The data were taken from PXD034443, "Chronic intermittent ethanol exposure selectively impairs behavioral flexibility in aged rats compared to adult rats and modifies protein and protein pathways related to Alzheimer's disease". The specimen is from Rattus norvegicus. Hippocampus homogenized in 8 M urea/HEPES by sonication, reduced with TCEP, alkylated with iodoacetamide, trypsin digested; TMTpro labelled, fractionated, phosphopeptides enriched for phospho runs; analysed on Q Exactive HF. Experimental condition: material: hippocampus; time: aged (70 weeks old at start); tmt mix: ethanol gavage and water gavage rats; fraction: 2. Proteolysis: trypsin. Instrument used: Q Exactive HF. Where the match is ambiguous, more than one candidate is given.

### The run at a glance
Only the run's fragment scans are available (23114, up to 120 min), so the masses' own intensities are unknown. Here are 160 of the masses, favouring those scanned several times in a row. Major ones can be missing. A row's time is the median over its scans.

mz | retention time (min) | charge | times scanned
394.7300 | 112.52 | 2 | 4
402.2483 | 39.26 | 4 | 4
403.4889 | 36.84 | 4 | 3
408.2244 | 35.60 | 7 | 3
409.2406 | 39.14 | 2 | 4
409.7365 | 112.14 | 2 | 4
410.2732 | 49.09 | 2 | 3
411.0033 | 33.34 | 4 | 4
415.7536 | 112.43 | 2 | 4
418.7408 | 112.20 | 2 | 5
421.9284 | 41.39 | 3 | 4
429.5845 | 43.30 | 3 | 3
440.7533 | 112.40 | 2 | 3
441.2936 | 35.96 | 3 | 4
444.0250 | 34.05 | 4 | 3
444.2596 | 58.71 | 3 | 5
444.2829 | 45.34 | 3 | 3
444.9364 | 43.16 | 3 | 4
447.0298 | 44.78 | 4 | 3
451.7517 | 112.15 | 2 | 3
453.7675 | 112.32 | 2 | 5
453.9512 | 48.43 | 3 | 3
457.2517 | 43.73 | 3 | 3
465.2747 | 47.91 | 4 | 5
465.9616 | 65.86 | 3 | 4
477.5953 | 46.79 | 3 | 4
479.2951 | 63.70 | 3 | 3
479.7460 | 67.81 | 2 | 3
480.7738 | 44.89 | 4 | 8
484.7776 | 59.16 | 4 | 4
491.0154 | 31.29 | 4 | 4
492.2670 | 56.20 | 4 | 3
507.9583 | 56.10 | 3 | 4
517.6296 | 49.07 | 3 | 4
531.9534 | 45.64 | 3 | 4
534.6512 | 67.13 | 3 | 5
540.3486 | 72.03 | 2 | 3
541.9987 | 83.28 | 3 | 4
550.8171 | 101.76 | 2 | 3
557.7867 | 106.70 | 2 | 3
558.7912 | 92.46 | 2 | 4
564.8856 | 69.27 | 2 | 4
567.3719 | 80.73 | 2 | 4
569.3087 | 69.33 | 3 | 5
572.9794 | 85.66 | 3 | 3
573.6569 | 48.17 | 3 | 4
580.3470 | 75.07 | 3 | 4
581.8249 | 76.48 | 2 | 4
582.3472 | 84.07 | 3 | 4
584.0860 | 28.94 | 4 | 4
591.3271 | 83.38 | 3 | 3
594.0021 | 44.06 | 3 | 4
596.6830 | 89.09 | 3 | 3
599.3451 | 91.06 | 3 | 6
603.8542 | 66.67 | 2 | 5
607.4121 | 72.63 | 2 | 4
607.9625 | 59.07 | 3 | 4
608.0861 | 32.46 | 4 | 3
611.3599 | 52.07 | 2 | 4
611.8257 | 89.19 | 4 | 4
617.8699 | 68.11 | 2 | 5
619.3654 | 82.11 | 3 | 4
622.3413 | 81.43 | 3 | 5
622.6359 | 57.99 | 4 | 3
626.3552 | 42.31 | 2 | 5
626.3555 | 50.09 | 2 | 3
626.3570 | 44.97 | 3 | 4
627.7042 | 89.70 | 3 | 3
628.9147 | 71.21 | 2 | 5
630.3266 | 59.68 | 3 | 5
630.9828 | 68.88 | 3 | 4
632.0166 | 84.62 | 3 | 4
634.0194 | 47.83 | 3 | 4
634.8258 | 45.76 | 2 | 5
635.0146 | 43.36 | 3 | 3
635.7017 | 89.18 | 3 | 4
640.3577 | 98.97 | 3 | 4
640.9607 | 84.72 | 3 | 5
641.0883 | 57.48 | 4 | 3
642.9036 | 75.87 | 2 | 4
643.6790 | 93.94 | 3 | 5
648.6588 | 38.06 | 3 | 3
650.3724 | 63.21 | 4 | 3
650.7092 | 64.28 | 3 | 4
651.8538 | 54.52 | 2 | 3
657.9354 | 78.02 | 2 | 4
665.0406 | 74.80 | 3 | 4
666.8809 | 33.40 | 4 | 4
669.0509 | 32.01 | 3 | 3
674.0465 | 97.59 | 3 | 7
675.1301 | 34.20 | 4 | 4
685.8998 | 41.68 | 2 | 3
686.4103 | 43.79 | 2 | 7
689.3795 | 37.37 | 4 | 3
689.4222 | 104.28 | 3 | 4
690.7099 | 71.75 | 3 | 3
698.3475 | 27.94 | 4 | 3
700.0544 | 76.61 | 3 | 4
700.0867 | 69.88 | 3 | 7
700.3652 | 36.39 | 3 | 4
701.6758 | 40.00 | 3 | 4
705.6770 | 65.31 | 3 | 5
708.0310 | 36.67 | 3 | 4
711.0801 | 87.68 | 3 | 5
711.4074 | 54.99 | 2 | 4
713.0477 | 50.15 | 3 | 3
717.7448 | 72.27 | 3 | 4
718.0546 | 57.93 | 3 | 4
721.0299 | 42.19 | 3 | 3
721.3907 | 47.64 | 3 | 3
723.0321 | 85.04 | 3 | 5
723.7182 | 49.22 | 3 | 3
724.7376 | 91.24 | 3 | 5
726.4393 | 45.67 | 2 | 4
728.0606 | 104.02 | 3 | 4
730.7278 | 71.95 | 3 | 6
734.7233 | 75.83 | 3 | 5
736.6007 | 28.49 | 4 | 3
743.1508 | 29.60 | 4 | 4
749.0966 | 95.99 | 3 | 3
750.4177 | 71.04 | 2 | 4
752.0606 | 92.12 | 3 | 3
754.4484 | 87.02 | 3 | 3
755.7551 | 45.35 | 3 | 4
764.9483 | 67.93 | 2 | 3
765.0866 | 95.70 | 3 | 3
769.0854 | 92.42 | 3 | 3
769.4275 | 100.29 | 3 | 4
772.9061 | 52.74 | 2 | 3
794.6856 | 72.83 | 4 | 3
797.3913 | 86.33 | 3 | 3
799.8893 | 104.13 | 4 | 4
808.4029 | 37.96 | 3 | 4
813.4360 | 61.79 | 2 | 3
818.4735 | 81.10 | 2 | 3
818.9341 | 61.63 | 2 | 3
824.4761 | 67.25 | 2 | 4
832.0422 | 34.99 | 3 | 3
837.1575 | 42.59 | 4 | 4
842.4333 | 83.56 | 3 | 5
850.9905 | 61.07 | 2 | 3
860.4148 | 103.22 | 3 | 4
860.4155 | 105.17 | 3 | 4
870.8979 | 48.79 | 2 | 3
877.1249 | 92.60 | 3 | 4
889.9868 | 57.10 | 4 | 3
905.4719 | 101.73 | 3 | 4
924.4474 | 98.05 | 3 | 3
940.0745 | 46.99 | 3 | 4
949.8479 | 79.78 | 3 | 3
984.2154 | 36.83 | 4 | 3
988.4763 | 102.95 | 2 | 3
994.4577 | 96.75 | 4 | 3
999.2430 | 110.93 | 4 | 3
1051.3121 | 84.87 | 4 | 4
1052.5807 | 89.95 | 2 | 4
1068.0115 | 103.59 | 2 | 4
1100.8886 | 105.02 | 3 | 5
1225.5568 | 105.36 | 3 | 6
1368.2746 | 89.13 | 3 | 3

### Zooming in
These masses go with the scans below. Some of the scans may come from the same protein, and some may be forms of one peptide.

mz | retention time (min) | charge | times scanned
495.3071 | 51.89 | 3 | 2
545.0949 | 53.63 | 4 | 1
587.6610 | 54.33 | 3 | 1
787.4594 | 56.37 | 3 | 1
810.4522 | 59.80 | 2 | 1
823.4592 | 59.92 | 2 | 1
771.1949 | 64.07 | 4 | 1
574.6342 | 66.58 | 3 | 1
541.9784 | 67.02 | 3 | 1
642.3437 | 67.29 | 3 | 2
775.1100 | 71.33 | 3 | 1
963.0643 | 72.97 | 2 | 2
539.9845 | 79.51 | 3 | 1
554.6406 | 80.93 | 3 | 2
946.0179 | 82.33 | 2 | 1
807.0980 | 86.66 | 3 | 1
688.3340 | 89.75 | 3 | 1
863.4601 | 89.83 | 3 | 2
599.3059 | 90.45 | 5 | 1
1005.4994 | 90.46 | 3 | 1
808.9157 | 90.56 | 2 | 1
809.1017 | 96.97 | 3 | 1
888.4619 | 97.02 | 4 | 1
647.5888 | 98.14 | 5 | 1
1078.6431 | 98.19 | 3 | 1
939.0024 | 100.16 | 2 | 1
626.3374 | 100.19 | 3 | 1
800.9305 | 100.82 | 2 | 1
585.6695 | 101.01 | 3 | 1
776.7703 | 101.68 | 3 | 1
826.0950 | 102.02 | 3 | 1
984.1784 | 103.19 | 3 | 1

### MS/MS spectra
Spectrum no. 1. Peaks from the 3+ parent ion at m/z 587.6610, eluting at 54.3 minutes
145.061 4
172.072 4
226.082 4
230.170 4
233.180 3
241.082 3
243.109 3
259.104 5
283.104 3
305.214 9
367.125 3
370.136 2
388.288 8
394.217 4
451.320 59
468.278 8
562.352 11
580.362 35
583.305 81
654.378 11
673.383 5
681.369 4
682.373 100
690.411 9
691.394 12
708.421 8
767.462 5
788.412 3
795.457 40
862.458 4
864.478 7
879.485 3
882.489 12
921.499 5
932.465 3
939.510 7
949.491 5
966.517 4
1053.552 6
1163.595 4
Likeliest peptide: (tmtpro)-YDVLSGNQEK(tmtpro), 0.99
Protein: Synaptic vesicle 2-related protein (Svop, Q9Z2I7)
Peak annotations: SG internal (145.06), GN internal (172.07), NQ internal (243.11), SGN internal (259.10), cleaved tag (305.21), y1 (451.32), b1 (468.28), y2-H2O (562.35), y2 (580.36), b2 (583.31), a3 (654.38), b3 (682.37), y3-H2O (690.41), y3-NH3 (691.39), y3 (708.42), a4 (767.46), b4 (795.46), y5-NH3 (862.46), b5-H2O (864.48), y5 (879.49), b5 (882.49), b6-H2O (921.50), b6 (939.51), y6-NH3 (949.49), y6 (966.52), b7 (1053.55), b8-H2O (1163.60)

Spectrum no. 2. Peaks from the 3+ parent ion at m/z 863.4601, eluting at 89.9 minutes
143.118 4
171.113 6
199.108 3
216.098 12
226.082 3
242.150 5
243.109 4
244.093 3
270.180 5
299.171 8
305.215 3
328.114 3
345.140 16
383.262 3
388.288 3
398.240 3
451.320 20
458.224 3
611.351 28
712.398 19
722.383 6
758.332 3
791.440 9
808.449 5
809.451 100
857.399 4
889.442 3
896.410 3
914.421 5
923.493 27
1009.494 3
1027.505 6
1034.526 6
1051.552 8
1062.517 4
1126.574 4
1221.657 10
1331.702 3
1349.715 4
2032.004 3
Likeliest peptide: TNELGDAGVGLVLQGLQNPTC(cam)K(tmtpro), 0.99
Protein: Ribonuclease inhibitor (Rnh1, P29315)
Peak annotations: LG-CO internal (143.12), LG internal (171.11), PT internal (199.11), b2 (216.10), NE-H2O internal (226.08), LQ internal (242.15), QN internal (243.11), NE internal (244.09), VGL internal (270.18), LQG internal (299.17), cleaved tag (305.22), b3-NH3 (328.11), b3 (345.14), VLQG internal (398.24), y1 (451.32), b4 (458.22), y2 (611.35), y3 (712.40), b8 (758.33), y4-H2O (791.44), y4 (809.45), b9 (857.40), b10-H2O (896.41), b10 (914.42), y5 (923.49), b11-H2O (1009.49), b11 (1027.51), y6-NH3 (1034.53), y6 (1051.55), b12 (1126.57), y8 (1221.66), y9-H2O (1331.70), y9 (1349.72)

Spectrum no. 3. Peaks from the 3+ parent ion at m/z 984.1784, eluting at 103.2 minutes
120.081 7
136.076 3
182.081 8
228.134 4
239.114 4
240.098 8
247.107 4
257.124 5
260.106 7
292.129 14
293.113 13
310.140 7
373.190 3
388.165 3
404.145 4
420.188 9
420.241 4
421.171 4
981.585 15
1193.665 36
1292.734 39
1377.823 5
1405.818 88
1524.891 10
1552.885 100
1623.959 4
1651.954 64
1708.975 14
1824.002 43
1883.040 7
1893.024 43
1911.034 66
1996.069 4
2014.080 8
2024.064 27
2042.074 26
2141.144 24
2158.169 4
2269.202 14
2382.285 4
Likeliest peptide: (tmtpro)-DK(tmtpro)EPDVLFVGDSMVQLMQQY, 0.99
Protein: Platelet-activating factor acetylhydrolase IB subunit alpha2 (Pafah1b2, O35264)
Peak annotations: imm F (120.08), imm Y (136.08), y1 (182.08), VQ internal (228.13), QQ internal (257.12), MQ internal (260.11), y2-H2O (292.13), y2-NH3 (293.11), y2 (310.14), QLM internal (373.19), MQQ internal (388.17), y3-H2O (420.19), b1 (420.24), y3-NH3 (421.17), b3 (981.59), b5 (1193.67), b6 (1292.73), a7 (1377.82), b7 (1405.82), a8 (1524.89), b8 (1552.89), a9 (1623.96), b9 (1651.95), b10 (1708.98), b11 (1824.00), a12 (1883.04), b12-H2O (1893.02), b12 (1911.03), a13 (2014.08), b13-H2O (2024.06), b13 (2042.07), b14 (2141.14), b15 (2269.20), b16 (2382.29)

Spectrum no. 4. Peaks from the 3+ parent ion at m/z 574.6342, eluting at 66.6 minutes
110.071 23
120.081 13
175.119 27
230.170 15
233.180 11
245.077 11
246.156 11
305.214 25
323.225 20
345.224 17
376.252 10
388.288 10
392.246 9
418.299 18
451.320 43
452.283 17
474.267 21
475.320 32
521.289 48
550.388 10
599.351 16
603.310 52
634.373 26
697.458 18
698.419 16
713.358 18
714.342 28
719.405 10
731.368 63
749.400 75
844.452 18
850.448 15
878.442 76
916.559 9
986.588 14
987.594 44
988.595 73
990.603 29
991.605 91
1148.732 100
Likeliest peptide: (tmtpro)-SELDELQEEVAR, 0.99
Protein: Ubiquitin carboxyl-terminal hydrolase 54 (Usp54, Q6IE24)
Peak annotations: y1 (175.12), DE internal (245.08), y2 (246.16), cleaved tag (305.21), y3 (345.22), b1 (392.25), y4 (474.27), b2 (521.29), y5 (603.31), b3 (634.37), y6-H2O (713.36), y6-NH3 (714.34), y6 (731.37), b4 (749.40), y7 (844.45), a5 (850.45), b5 (878.44)

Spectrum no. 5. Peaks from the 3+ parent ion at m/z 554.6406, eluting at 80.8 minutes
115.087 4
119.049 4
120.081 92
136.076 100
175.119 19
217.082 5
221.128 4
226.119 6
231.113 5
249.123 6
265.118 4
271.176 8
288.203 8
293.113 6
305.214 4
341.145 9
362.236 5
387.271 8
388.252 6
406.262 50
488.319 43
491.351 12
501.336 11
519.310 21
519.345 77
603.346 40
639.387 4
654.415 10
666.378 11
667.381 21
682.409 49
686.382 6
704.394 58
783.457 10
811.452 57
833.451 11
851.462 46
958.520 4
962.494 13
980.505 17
Likeliest peptide: (tmtpro)-TIYEFTDTVIR, 0.99
Protein: [Pyruvate dehydrogenase (acetyl-transferring)] kinase isozyme 1, mitochondrial (Pdk1, Q63065)
Peak annotations: imm F (120.08), imm Y (136.08), y1 (175.12), TD internal (217.08), FT-CO internal (221.13), FT-H2O internal (231.11), FT internal (249.12), YE-CO internal (265.12), y2-NH3 (271.18), y2 (288.20), YE internal (293.11), cleaved tag (305.21), y3 (387.27), b1 (406.26), y4 (488.32), a2 (491.35), b2-H2O (501.34), b2 (519.35), y5 (603.35), a3 (654.42), b3 (682.41), y6-H2O (686.38), y6 (704.39), a4 (783.46), b4 (811.45), y7-H2O (833.45), y7 (851.46), b5 (958.52), y8-H2O (962.49), y8 (980.51)

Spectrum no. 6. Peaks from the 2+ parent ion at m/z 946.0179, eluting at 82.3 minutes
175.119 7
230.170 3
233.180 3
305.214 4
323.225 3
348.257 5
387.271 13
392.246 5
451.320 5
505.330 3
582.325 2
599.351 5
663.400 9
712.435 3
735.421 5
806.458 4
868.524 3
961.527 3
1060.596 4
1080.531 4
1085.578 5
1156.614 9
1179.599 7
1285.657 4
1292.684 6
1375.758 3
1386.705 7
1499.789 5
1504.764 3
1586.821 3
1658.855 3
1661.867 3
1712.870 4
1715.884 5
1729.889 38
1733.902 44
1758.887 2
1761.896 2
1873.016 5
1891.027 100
Likeliest peptide: (tmtpro)-SLTEAGC(cam)GVLPDVLR, 0.99
Protein: Ribonuclease inhibitor (Rnh1, P29315)
Peak annotations: y1 (175.12), cleaved tag (305.21), y3 (387.27), b1 (392.25), b2 (505.33), y5-NH3 (582.33), y5 (599.35), y6 (712.44), b4 (735.42), b5 (806.46), y8 (868.52), b8 (1080.53), y10 (1085.58), y11 (1156.61), b9 (1179.60), y12 (1285.66), b10 (1292.68), y13 (1386.71), y14 (1499.79), b12 (1504.76), parent (1891.03)

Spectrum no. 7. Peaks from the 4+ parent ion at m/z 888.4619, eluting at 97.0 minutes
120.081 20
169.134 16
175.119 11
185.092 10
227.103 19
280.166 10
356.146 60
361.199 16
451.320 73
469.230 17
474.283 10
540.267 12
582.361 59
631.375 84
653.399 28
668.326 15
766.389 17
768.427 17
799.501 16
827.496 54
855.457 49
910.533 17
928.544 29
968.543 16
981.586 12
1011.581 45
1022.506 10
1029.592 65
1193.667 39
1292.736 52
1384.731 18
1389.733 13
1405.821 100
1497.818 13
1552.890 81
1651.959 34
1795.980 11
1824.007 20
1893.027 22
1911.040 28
Against scan 3, this peptide measures about 600.31 Da heavier. The peaks in common include that scan's b3, b5, b6, b7, b8, b9, b11 and b12.
Likeliest peptide: (tmtpro)-DK(tmtpro)EPDVLFVGDSMVQLM(ox)QQYEIWR, 0.80; else (tmtpro)-DK(tmtpro)EPDVLFVGDSM(ox)VQLMQQYEIWR, 0.15
The fragments leave the site open.
Protein: Platelet-activating factor acetylhydrolase IB subunit alpha2 (Pafah1b2, O35264)
Peak annotations, assuming the first: imm F (120.08), y1 (175.12), EP internal (227.10), y2 (361.20), y3 (474.28), y5 (766.39), b8-NH3^2+ (768.43), b3 (981.59), y7 (1022.51), b5 (1193.67), b6 (1292.74), b7 (1405.82), b8 (1552.89), b9 (1651.96), b11 (1824.01), b12-H2O (1893.03), b12 (1911.04)

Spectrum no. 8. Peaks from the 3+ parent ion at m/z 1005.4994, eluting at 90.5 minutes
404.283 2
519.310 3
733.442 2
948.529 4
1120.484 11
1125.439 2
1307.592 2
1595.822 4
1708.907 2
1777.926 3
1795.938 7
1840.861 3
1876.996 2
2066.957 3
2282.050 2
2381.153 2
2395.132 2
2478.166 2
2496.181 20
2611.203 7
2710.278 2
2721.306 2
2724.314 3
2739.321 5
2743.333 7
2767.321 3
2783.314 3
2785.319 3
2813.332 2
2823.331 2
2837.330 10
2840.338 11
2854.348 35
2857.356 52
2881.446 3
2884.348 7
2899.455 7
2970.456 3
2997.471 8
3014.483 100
Likeliest peptide: (tmtpro)-VDTLSQPEALSQISVPAAWC(cam)TSGRD with a sodium ion in place of a proton (+21.982 Da) (unlocalised), 0.40
Protein: N-terminal EF-hand calcium-binding protein 2 (Necab2, F1LQY6), if the peptide is right
Peak annotations: b1 (404.28), b2 (519.31), b4 (733.44), b6 (948.53), y10 (1120.48), b12 (1595.82), b13 (1708.91), b14-H2O (1777.93), b14 (1795.94), b15-H2O (1877.00), y19 (2066.96), y21 (2282.05), y22 (2395.13), y23-H2O (2478.17), y23 (2496.18), y24 (2611.20), b24 (2881.45), parent (3014.48)

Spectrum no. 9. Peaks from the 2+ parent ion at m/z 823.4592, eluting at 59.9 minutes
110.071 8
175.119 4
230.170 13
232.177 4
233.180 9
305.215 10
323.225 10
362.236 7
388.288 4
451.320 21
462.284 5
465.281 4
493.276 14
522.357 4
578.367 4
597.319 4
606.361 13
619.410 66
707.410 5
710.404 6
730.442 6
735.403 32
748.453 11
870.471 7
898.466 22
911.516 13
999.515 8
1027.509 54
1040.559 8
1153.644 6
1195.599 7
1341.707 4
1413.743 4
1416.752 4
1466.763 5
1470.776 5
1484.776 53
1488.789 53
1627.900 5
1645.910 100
Likeliest peptide: (tmtpro)-GMLEYEPAK(tmtpro), 0.99
Protein: Serine/threonine-protein kinase STK11 (Stk11, D4AE59)
Peak annotations: cleaved tag (305.22), b1 (362.24), y1 (451.32), a2 (465.28), b2 (493.28), y2 (522.36), a3 (578.37), b3 (606.36), y3 (619.41), a4 (707.41), y4-H2O (730.44), b4 (735.40), y4 (748.45), a5 (870.47), b5 (898.47), y5 (911.52), a6 (999.52), b6 (1027.51), y6 (1040.56), y7 (1153.64), b8 (1195.60), parent (1645.91)

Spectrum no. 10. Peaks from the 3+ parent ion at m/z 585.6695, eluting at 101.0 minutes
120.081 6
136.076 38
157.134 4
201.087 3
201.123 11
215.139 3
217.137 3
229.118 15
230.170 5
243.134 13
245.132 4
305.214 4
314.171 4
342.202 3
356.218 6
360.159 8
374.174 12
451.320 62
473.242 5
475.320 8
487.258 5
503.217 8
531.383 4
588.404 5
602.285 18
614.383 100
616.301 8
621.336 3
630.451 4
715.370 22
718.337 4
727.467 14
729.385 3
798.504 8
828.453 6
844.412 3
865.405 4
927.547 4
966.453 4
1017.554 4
Likeliest peptide: VEMLEIIEAIYK(tmtpro), 0.99
Protein: Visinin-like protein 1 (Vsnl1, P62762)
Peak annotations: imm Y (136.08), EA internal (201.09), a2 (201.12), LE-CO internal (215.14), ML-CO internal (217.14), b2 (229.12), LE internal (243.13), ML internal (245.13), cleaved tag (305.21), IEA internal (314.17), LEI internal (356.22), b3 (360.16), EML internal (374.17), y1 (451.32), b4 (473.24), MLEI internal (487.26), EMLE internal (503.22), b5 (602.29), y2 (614.38), b6 (715.37), y3 (727.47), y4 (798.50), b7 (828.45), y5 (927.55)

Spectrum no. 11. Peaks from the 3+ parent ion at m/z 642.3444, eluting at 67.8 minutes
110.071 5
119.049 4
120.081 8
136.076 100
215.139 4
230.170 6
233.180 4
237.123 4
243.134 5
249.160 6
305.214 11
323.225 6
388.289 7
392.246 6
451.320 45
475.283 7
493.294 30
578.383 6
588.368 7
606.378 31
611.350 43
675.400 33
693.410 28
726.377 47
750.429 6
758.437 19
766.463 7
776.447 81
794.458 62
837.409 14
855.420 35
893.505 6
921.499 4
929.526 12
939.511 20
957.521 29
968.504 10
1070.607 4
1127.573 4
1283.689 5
Likeliest peptide: (tmtpro)-STLSTYLEDC(cam)K(tmtpro), 0.99
Protein: COMM domain-containing protein 3 (Commd3, Q6P9U3)
Peak annotations: imm Y (136.08), TL internal (215.14), LE internal (243.13), cleaved tag (305.21), b1 (392.25), y1 (451.32), b2-H2O (475.28), b2 (493.29), a3 (578.38), b3-H2O (588.37), b3 (606.38), y2 (611.35), b4-H2O (675.40), b4 (693.41), y3 (726.38), a5 (766.46), b5-H2O (776.45), b5 (794.46), y4-H2O (837.41), y4 (855.42), a6 (929.53), b6-H2O (939.51), b6 (957.52), y5 (968.50), b7 (1070.61)

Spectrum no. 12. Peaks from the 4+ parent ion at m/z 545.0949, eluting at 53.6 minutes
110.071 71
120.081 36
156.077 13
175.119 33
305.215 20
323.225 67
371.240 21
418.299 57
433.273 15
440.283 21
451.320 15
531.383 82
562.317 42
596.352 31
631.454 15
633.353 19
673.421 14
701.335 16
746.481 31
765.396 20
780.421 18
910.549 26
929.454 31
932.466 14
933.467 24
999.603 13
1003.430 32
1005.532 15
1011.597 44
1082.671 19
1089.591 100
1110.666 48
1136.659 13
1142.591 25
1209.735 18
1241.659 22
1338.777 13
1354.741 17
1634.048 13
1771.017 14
Likeliest peptide: none found

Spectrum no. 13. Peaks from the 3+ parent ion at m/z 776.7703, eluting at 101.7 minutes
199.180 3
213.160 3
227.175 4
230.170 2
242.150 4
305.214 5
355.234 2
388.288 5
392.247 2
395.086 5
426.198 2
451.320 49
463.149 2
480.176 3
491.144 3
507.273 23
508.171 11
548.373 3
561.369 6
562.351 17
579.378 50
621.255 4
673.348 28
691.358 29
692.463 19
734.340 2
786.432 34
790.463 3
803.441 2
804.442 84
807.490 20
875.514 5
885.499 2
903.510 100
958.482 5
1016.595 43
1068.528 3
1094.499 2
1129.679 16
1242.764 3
Likeliest peptide: (tmtpro)-SDPSIVLLLQC(triox)DIQK(tmtpro), 0.90
Protein: Visinin-like protein 1 (Vsnl1, P62762)
Peak annotations: LL-CO internal (199.18), IV internal (213.16), LL internal (227.18), LQ internal (242.15), cleaved tag (305.21), LLQ internal (355.23), b1 (392.25), QC(triox)D internal (395.09), y1 (451.32), b2 (507.27), LQC(triox)D internal (508.17), y2-H2O (561.37), y2-NH3 (562.35), y2 (579.38), b4-H2O (673.35), b4 (691.36), y3 (692.46), b5-H2O (786.43), y4-NH3 (790.46), b5 (804.44), y4 (807.49), a6 (875.51), b6-H2O (885.50), b6 (903.51), y5 (958.48), b7 (1016.60), y6-H2O (1068.53), b8 (1129.68), b9 (1242.76)

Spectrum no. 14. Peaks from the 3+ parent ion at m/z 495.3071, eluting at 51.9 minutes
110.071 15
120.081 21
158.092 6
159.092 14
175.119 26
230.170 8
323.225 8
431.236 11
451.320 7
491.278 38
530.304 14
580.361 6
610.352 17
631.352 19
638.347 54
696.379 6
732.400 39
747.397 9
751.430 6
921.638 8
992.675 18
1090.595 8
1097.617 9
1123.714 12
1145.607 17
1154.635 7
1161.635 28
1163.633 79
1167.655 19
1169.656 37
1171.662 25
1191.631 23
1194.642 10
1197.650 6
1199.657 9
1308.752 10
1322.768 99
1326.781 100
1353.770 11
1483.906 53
Likeliest peptide: (tmtpro)-K(tmtpro)IAAMWR, 0.90
Protein: Transcription factor A, mitochondrial (Tfam, Q91ZW1)
Peak annotations: y1-NH3 (158.09), imm W (159.09), y1 (175.12), y6 (747.40), b3 (921.64), b4 (992.68), b5 (1123.71), parent (1483.91)

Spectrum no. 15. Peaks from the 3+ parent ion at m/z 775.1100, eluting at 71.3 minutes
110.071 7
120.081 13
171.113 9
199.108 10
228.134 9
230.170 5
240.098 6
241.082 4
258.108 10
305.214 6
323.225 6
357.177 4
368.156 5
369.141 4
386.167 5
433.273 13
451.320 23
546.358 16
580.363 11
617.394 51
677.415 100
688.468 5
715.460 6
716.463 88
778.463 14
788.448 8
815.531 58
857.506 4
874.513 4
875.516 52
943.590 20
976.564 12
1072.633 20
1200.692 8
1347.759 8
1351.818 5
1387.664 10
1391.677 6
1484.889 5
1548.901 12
Likeliest peptide: (tmtpro)-QIAVVQEQFTPTPEK(tmtpro), 0.99
Protein: Citramalyl-CoA lyase, mitochondrial (Clybl, Q5I0K3)
Peak annotations: imm F (120.08), AV internal (171.11), TP internal (199.11), VQ internal (228.13), QE-H2O internal (240.10), QE internal (258.11), cleaved tag (305.21), VQE internal (357.18), QEQ-H2O internal (368.16), QEQ internal (386.17), b1 (433.27), y1 (451.32), b2 (546.36), y2 (580.36), b3 (617.39), y3 (677.42), a4 (688.47), b4 (716.46), y4 (778.46), b5 (815.53), y5-H2O (857.51), y5 (875.52), b6 (943.59), y6 (976.56), b7 (1072.63), b8 (1200.69), b9 (1347.76)

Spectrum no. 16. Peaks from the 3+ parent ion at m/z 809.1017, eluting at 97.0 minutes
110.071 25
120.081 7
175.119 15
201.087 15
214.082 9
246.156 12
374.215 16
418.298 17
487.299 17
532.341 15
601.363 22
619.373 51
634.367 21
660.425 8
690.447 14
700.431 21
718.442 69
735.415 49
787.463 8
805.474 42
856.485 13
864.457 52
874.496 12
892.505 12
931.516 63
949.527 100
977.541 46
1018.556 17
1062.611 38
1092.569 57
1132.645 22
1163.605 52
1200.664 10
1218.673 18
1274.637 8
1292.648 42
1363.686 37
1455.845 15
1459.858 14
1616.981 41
Likeliest peptide: (tmtpro)-INSVSSGLAEADLETFLQAR, 0.99
Protein: Citramalyl-CoA lyase, mitochondrial (Clybl, Q5I0K3)
Peak annotations: imm F (120.08), y1 (175.12), AE internal (201.09), y2 (246.16), y3 (374.22), b1 (418.30), y4 (487.30), b2 (532.34), b3-H2O (601.36), b3 (619.37), y5 (634.37), a4 (690.45), b4-H2O (700.43), b4 (718.44), y6 (735.42), b5-H2O (787.46), b5 (805.47), y7 (864.46), b6-H2O (874.50), b6 (892.51), b7-H2O (931.52), b7 (949.53), y8 (977.54), b8 (1062.61), y9 (1092.57), y10 (1163.61), y11-H2O (1274.64), y11 (1292.65), y12 (1363.69)

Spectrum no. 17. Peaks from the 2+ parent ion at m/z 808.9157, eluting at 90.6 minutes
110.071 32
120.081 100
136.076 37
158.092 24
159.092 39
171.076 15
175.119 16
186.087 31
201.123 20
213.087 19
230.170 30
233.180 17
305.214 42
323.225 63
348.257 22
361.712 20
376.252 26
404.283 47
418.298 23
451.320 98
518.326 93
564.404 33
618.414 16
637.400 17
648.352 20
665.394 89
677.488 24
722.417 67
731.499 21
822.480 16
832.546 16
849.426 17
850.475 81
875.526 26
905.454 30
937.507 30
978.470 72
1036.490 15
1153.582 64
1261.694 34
Likeliest peptide: (tmtpro)-VNFGQSTDLNAF, 0.99
Protein: Prenylcysteine oxidase 1 (Pcyox1, Q99ML5)
Peak annotations: imm F (120.08), cleaved tag (305.21), b1 (404.28), b2 (518.33), a3 (637.40), b3 (665.39), b4 (722.42), a5 (822.48), b5 (850.48), b6 (937.51), b8 (1153.58)

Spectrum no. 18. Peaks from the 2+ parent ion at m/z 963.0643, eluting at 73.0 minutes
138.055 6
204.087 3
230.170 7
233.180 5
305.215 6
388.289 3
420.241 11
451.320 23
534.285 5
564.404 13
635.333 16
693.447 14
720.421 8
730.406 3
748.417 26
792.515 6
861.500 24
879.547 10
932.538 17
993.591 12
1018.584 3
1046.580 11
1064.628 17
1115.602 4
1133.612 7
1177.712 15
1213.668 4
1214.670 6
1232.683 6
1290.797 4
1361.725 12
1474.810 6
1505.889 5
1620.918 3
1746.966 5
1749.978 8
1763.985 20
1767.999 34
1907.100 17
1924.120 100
Likeliest peptide: (tmtpro)-DNTILANSVELK(tmtpro), 0.99
Protein: Calmin (Clmn, A0A8I5ZQ75)
Peak annotations: cleaved tag (305.22), b1 (420.24), y1 (451.32), b2 (534.29), y2 (564.40), b3 (635.33), y3 (693.45), a4 (720.42), b4-H2O (730.41), b4 (748.42), y4 (792.52), b5 (861.50), y5 (879.55), b6 (932.54), y6 (993.59), a7 (1018.58), b7 (1046.58), y7 (1064.63), b8-H2O (1115.60), b8 (1133.61), y8 (1177.71), b9-H2O (1214.67), b9 (1232.68), y9 (1290.80), b10 (1361.73), b11 (1474.81), y11 (1505.89)

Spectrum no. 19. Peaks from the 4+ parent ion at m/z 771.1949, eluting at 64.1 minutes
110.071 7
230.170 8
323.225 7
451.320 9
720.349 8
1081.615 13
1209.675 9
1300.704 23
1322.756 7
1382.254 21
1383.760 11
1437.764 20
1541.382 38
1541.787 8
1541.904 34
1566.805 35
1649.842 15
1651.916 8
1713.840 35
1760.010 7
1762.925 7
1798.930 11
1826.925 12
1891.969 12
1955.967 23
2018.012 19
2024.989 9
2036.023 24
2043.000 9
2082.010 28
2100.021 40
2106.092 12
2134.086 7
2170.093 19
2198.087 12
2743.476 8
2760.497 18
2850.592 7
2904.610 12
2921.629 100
Likeliest peptide: (tmtpro)-NK(tmtpro)DDQITLDEFK(tmtpro)EAAK(tmtpro), 0.90
Protein: Visinin-like protein 1 (Vsnl1, P62762)
Peak annotations: y1 (451.32), b4 (1081.62), b5 (1209.68), b6 (1322.76), parent^2+ (1541.38), b9 (1651.92), y10 (1760.01)

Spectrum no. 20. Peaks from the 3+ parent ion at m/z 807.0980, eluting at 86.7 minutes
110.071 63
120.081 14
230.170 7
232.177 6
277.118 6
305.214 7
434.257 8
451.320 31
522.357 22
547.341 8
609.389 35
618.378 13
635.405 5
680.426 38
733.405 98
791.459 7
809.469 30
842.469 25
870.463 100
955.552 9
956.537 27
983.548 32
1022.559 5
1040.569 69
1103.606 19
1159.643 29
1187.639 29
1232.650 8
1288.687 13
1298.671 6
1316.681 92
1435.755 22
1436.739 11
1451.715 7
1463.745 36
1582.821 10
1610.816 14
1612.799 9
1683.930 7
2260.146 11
Likeliest peptide: (tmtpro)-Q(deam)LADHLGFEFFEASAK(tmtpro), 0.99
Protein: Ras-related protein Rab-3A (Rab3a, P63012)
Peak annotations: imm H (110.07), imm F (120.08), FE internal (277.12), cleaved tag (305.21), b1 (434.26), y1 (451.32), y2 (522.36), b2 (547.34), y3 (609.39), b3 (618.38), y4 (680.43), b4 (733.41), y5-H2O (791.46), y5 (809.47), a5 (842.47), b5 (870.46), a6 (955.55), y6 (956.54), b6 (983.55), b7-H2O (1022.56), b7 (1040.57), y7 (1103.61), a8 (1159.64), b8 (1187.64), y8 (1232.65), a9 (1288.69), b9-H2O (1298.67), b9 (1316.68), a10 (1435.76), y10 (1436.74), b10 (1463.75), a11 (1582.82), b11 (1610.82)

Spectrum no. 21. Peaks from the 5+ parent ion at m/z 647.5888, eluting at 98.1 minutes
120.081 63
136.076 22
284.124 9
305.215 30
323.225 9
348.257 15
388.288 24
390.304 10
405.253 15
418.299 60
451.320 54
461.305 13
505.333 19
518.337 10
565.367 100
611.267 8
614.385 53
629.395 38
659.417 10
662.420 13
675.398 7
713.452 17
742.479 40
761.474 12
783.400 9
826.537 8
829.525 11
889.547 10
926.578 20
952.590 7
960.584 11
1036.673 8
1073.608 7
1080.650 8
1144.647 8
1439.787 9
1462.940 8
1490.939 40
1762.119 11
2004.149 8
Likeliest peptide: (tmtpro)-LFPPWIK(tmtpro)PADTEPPPLLVYK(tmtpro), 0.99
Protein: Pre-mRNA-processing-splicing factor 8 (Prpf8, G3V6H2)
Peak annotations: imm F (120.08), imm Y (136.08), PAD internal (284.12), cleaved tag (305.22), a1 (390.30), PPPL internal (405.25), b1 (418.30), y1 (451.32), PPPLL internal (518.34), b2 (565.37), PADTEP internal (611.27), y2 (614.39), b3 (662.42), y3 (713.45), y4 (826.54), PWIK(tmtpro) internal (829.53), PPWIK(tmtpro) internal (926.58), y6 (1036.67), a7 (1462.94), b7 (1490.94), b12 (2004.15)

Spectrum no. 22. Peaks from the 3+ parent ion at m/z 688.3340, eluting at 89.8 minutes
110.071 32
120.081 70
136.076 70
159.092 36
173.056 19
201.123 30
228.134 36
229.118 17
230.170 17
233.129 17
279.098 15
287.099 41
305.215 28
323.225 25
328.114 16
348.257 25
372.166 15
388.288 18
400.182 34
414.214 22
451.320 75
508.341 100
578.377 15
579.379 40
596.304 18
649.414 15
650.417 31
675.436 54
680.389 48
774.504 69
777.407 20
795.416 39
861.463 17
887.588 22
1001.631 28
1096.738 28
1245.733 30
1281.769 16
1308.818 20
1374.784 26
Likeliest peptide: LNWAFNMYDLDGDGK(tmtpro), 0.90
Protein: Visinin-like protein 1 (Vsnl1, P62762)
Peak annotations: imm F (120.08), imm Y (136.08), imm W (159.09), b2 (228.13), cleaved tag (305.22), NWA internal (372.17), b3 (414.21), y1 (451.32), y2 (508.34), y4 (680.39), y5-H2O (777.41), y5 (795.42)

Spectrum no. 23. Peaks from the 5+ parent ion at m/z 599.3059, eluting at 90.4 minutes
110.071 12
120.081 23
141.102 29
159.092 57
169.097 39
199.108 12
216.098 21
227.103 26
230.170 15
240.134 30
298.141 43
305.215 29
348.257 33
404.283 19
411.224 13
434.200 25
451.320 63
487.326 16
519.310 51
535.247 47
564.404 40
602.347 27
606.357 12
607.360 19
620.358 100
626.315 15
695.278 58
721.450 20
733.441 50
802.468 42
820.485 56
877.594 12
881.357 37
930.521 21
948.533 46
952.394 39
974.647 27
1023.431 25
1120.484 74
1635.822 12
Likeliest peptide: (tmtpro)-VDTLSQPEALSQISVPAAWC(cam)TSGRD, 0.99
Protein: N-terminal EF-hand calcium-binding protein 2 (Necab2, F1LQY6)
Peak annotations: PA-CO internal (141.10), imm W (159.09), PA internal (169.10), PE-CO internal (199.11), SQ internal (216.10), PE internal (227.10), PAA internal (240.13), PEA internal (298.14), cleaved tag (305.22), b1 (404.28), PEAL internal (411.22), y4 (434.20), b2 (519.31), y5 (535.25), b3-H2O (602.35), b3 (620.36), PEALSQ internal (626.32), y6 (695.28), b4 (733.44), b5-H2O (802.47), y7 (881.36), b6-H2O (930.52), b6 (948.53), y8 (952.39), y9 (1023.43), y10 (1120.48)

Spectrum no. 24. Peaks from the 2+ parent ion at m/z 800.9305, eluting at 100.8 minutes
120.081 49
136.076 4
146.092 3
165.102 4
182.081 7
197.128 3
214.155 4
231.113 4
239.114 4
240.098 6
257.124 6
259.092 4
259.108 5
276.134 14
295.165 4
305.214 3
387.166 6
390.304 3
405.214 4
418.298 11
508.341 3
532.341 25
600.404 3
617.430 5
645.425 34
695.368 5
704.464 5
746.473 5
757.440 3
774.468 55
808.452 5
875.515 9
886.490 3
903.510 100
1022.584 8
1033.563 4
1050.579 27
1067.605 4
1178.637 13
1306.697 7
Likeliest peptide: (tmtpro)-LNLEEFQQLY, 0.99
Protein: Visinin-like protein 1 (Vsnl1, P62762) (or a close relative)
Peak annotations: imm F (120.08), imm Y (136.08), y1 (182.08), QQ internal (257.12), EE internal (259.09), FQ internal (276.13), y2 (295.17), cleaved tag (305.21), a1 (390.30), y3-H2O (405.21), b1 (418.30), b2 (532.34), a3 (617.43), b3 (645.43), a4 (746.47), b4-NH3 (757.44), b4 (774.47), a5 (875.52), b5-NH3 (886.49), b5 (903.51), a6 (1022.58), b6 (1050.58), b7 (1178.64), b8 (1306.70)

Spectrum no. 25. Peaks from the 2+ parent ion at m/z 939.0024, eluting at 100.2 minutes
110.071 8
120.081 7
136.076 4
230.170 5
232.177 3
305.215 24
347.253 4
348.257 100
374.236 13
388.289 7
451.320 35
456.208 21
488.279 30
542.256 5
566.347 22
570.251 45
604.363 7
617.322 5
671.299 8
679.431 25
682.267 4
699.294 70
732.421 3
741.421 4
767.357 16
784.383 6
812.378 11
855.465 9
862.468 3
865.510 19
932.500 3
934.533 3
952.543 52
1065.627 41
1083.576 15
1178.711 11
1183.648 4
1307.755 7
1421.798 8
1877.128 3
Likeliest peptide: (tmtpro)-C(triox)NEIISWLDK(tmtpro), 0.90
Protein: Heat shock cognate 71 kDa protein (Hspa8, P63018)
Peak annotations: cleaved tag (305.22), y1 (451.32), b1 (456.21), a2 (542.26), y2 (566.35), b2 (570.25), a3 (671.30), y3 (679.43), b3-NH3 (682.27), b3 (699.29), a4 (784.38), b4 (812.38), y4 (865.51), y5-H2O (934.53), y5 (952.54), y6 (1065.63), y7 (1178.71), y8 (1307.76), y9 (1421.80)

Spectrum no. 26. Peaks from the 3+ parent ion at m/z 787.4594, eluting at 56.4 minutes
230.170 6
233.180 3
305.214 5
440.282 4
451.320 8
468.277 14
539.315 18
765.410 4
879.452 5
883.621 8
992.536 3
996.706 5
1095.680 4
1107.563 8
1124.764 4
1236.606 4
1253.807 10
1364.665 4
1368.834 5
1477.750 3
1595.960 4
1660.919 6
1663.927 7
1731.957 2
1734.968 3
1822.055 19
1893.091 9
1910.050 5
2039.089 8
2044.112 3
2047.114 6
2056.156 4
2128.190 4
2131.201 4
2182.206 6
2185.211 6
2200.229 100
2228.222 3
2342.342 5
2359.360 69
Likeliest peptide: (tmtpro)-YAPENLDEQIK(tmtpro)K(tmtpro), 0.99
Protein: Complex I assembly factor ACAD9, mitochondrial (Acad9, B1WC61)
Peak annotations: cleaved tag (305.21), a1 (440.28), y1 (451.32), b1 (468.28), b2 (539.32), b4 (765.41), b5 (879.45), y2 (883.62), b6 (992.54), y3 (996.71), b7 (1107.56), y4 (1124.76), b8 (1236.61), y5 (1253.81), b9 (1364.67), y6 (1368.83), b10 (1477.75), y8 (1595.96), y10 (1822.06), y11 (1893.09), b11 (1910.05)

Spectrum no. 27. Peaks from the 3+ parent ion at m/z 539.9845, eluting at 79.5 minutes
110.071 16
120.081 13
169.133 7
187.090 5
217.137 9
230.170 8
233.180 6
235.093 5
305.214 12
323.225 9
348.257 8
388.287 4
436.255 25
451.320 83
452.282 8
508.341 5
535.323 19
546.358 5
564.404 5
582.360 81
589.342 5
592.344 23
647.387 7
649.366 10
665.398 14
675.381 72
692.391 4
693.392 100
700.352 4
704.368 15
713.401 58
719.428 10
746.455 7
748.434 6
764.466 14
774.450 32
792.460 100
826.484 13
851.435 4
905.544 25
Likeliest peptide: (tmtpro)-MVGTVIMMK(tmtpro), 0.99
Protein: Visinin-like protein 1 (Vsnl1, P62762)
Peak annotations: cleaved tag (305.21), b1 (436.26), y1 (451.32), b2 (535.32), y2 (582.36), b3 (592.34), a4 (665.40), b4-H2O (675.38), b4 (693.39), y3 (713.40), a5 (764.47), b5-H2O (774.45), b5 (792.46), y4 (826.48), b6 (905.54)

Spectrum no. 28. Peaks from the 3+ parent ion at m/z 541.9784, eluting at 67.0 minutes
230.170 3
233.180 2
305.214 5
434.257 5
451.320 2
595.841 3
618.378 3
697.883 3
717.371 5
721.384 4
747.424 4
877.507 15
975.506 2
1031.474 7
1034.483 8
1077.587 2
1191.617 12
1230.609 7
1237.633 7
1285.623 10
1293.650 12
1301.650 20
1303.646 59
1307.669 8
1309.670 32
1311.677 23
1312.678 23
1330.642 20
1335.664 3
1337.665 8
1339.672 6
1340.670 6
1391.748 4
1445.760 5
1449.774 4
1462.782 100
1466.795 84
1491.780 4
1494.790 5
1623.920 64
Likeliest peptide: unknown

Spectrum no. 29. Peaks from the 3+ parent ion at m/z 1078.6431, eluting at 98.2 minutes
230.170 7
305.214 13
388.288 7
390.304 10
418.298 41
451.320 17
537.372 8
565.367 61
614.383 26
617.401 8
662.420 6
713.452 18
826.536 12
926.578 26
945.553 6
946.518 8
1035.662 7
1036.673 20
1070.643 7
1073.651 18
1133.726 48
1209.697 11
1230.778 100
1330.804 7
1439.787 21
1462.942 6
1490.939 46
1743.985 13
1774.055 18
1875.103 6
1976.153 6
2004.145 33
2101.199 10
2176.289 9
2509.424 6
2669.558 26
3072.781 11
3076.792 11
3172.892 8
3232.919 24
The same neutral mass as scan 21, in a different charge state and at about the same time. Shared peaks include scan 21's b3, b7, b12, y1, y2, y3, y4 and y6.
Likeliest peptide: (tmtpro)-LFPPWIK(tmtpro)PADTEPPPLLVYK(tmtpro), 0.99
Protein: Pre-mRNA-processing-splicing factor 8 (Prpf8, G3V6H2)
Peak annotations: cleaved tag (305.21), a1 (390.30), b1 (418.30), y1 (451.32), a2 (537.37), b2 (565.37), y2 (614.38), PPPLLV internal (617.40), b3 (662.42), y3 (713.45), y4 (826.54), PPWIK(tmtpro) internal (926.58), b5 (945.55), y6 (1036.67), y7 (1133.73), y8 (1230.78), a7 (1462.94), b7 (1490.94), y13 (1743.99), b10 (1774.06), b11 (1875.10), a12 (1976.15), b12 (2004.15), b13 (2101.20), y14 (2176.29), y18 (2669.56)

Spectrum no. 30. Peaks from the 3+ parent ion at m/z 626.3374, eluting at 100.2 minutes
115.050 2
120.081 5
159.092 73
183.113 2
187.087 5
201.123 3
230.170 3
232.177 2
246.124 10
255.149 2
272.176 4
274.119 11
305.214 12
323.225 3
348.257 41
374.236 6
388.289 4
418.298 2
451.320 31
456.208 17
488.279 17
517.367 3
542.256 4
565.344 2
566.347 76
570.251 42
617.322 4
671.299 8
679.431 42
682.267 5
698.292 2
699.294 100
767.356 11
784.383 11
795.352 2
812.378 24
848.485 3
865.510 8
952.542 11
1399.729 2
Same neutral mass as scan 25, at another charge and at about the same time. Recurring here: scan 25's b2, b3, b4, y1, y2, y3, y4 and y5.
Likeliest peptide: (tmtpro)-C(triox)NEIISWLDK(tmtpro), 0.90
Protein: Heat shock cognate 71 kDa protein (Hspa8, P63018)
Peak annotations: imm W (159.09), IS-H2O internal (183.11), IS internal (201.12), SW-CO internal (246.12), SW internal (274.12), cleaved tag (305.21), y1 (451.32), b1 (456.21), a2 (542.26), y2 (566.35), b2 (570.25), a3 (671.30), y3 (679.43), b3-NH3 (682.27), b3 (699.29), a4 (784.38), b4-NH3 (795.35), b4 (812.38), y4-NH3 (848.49), y4 (865.51), y5 (952.54)

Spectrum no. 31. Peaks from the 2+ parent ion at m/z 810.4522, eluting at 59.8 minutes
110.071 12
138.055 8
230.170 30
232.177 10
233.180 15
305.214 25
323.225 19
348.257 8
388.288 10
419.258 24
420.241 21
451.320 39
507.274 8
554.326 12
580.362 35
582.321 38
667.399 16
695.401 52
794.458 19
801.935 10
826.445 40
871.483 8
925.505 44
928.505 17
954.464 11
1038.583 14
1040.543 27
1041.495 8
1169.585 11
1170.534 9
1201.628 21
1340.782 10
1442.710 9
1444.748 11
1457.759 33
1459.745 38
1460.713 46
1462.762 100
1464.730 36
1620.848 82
Likeliest peptide: (tmtpro)-NYIMVDEK(tmtpro), 0.99
Protein: Unconventional myosin-XVIIIa (Myo18a, D3ZFD0)
Peak annotations: cleaved tag (305.21), b1 (419.26), y1 (451.32), a2 (554.33), y2 (580.36), b2 (582.32), b3 (695.40), y4 (794.46), parent-NH3^2+ (801.94), b4 (826.45), b5 (925.51), y6 (1038.58), b6 (1040.54), b7 (1169.59)

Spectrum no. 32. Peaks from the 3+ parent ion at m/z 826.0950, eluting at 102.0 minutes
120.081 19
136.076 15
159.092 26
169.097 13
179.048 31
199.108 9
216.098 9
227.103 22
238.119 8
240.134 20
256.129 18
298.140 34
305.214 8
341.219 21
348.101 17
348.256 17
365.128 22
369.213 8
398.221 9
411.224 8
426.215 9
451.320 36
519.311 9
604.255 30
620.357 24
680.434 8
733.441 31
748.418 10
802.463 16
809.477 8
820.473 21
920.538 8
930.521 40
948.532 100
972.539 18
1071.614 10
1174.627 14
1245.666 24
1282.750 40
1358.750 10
Relative to scan 23, the neutral mass is about 516.23 Da lighter. Shared peaks include scan 23's b2, b3, b4 and b6. Shifted by that mass: scan 23's y6 to 179.05 (y1 here), y7 to 365.13 (y2 here), y10 to 604.26 (y5 here).
Likeliest peptide: (tmtpro)-VDTLSQPEALSQISVPAAWC(cam), 0.99
Protein: N-terminal EF-hand calcium-binding protein 2 (Necab2, F1LQY6)
Peak annotations: imm W (159.09), PA internal (169.10), y1 (179.05), PE-CO internal (199.11), SQ internal (216.10), PE internal (227.10), PAA internal (240.13), PEA internal (298.14), cleaved tag (305.21), y2 (365.13), PEAL internal (411.22), PAAW internal (426.22), b2 (519.31), y5 (604.26), b3 (620.36), b4 (733.44), b5-H2O (802.46), b5 (820.47), a6 (920.54), b6-H2O (930.52), b6 (948.53), b8 (1174.63), b9 (1245.67), b10 (1358.75)

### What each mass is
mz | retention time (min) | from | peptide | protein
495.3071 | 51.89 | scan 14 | (tmtpro)-K(tmtpro)IAAMWR | Tfam
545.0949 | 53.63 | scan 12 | unassigned | -
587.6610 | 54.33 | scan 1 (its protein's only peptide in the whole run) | (tmtpro)-YDVLSGNQEK(tmtpro) | Svop (rests on one peptide)
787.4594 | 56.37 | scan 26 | (tmtpro)-YAPENLDEQIK(tmtpro)K(tmtpro) | Acad9
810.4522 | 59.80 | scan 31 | (tmtpro)-NYIMVDEK(tmtpro) | Myo18a
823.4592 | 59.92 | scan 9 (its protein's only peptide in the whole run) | (tmtpro)-GMLEYEPAK(tmtpro) | Stk11 (rests on one peptide)
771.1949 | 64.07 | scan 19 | (tmtpro)-NK(tmtpro)DDQITLDEFK(tmtpro)EAAK(tmtpro) | Vsnl1
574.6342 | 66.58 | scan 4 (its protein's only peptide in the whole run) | (tmtpro)-SELDELQEEVAR | Usp54 (rests on one peptide)
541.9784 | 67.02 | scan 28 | unassigned | -
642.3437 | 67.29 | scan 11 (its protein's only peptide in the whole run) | (tmtpro)-STLSTYLEDC(cam)K(tmtpro) | Commd3 (rests on one peptide)
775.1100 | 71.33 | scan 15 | (tmtpro)-QIAVVQEQFTPTPEK(tmtpro) | Clybl
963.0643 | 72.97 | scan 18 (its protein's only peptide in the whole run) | (tmtpro)-DNTILANSVELK(tmtpro) | Clmn (rests on one peptide)
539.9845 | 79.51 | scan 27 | (tmtpro)-MVGTVIMMK(tmtpro) | Vsnl1
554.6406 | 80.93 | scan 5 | (tmtpro)-TIYEFTDTVIR | Pdk1
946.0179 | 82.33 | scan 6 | (tmtpro)-SLTEAGC(cam)GVLPDVLR | Rnh1
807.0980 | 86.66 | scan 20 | (tmtpro)-Q(deam)LADHLGFEFFEASAK(tmtpro) | Rab3a
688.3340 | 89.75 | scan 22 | LNWAFNMYDLDGDGK(tmtpro) | Vsnl1
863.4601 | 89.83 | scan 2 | TNELGDAGVGLVLQGLQNPTC(cam)K(tmtpro) | Rnh1
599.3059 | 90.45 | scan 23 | (tmtpro)-VDTLSQPEALSQISVPAAWC(cam)TSGRD | Necab2
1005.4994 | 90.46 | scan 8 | (tmtpro)-VDTLSQPEALSQISVPAAWC(cam)TSGRD + a sodium ion in place of a proton (+21.982 Da) (site open) (only a guess) | Necab2, if the peptide is right
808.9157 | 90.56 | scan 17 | (tmtpro)-VNFGQSTDLNAF | Pcyox1
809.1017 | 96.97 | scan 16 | (tmtpro)-INSVSSGLAEADLETFLQAR | Clybl
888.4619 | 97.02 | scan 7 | (tmtpro)-DK(tmtpro)EPDVLFVGDSMVQLM(ox)QQYEIWR (site uncertain) | Pafah1b2
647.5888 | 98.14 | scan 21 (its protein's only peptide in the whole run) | (tmtpro)-LFPPWIK(tmtpro)PADTEPPPLLVYK(tmtpro) | Prpf8 (rests on one peptide)
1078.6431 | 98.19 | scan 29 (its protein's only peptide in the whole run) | (tmtpro)-LFPPWIK(tmtpro)PADTEPPPLLVYK(tmtpro) | Prpf8 (rests on one peptide)
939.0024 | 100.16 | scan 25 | (tmtpro)-C(triox)NEIISWLDK(tmtpro) | Hspa8
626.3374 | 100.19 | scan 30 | (tmtpro)-C(triox)NEIISWLDK(tmtpro) | Hspa8
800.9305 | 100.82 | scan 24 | (tmtpro)-LNLEEFQQLY | Vsnl1 (or a close relative)
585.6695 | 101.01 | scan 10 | VEMLEIIEAIYK(tmtpro) | Vsnl1
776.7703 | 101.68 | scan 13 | (tmtpro)-SDPSIVLLLQC(triox)DIQK(tmtpro) | Vsnl1
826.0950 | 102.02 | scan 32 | (tmtpro)-VDTLSQPEALSQISVPAAWC(cam) | Necab2
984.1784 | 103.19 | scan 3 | (tmtpro)-DK(tmtpro)EPDVLFVGDSMVQLMQQY | Pafah1b2

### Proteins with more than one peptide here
- Scans 2 and 6: 2 peptides of Ribonuclease inhibitor (Rnh1, P29315). These scans cover residues 60-81 and 91-105 of its 456 residues.
- Scans 3 and 7: 2 peptides of Platelet-activating factor acetylhydrolase IB subunit alpha2 (Pafah1b2, O35264). These scans cover residues 37-60 of its 229 residues.
- Scans 10, 13, 19, 22, 24 and 27: 6 peptides of Visinin-like protein 1 (Vsnl1, P62762). These scans cover residues 43-52, 101-115, 119-139 and 161-191 of its 191 residues. 1 of the peptides could also come from a close relative.
- Scans 15 and 16: 2 peptides of Citramalyl-CoA lyase, mitochondrial (Clybl, Q5I0K3). These scans cover residues 106-125 and 274-288 of its 338 residues.
- Scans 23 and 32: 2 peptides of N-terminal EF-hand calcium-binding protein 2 (Necab2, F1LQY6). These scans cover residues 365-389 of its 389 residues. Scan 8 may belong here too.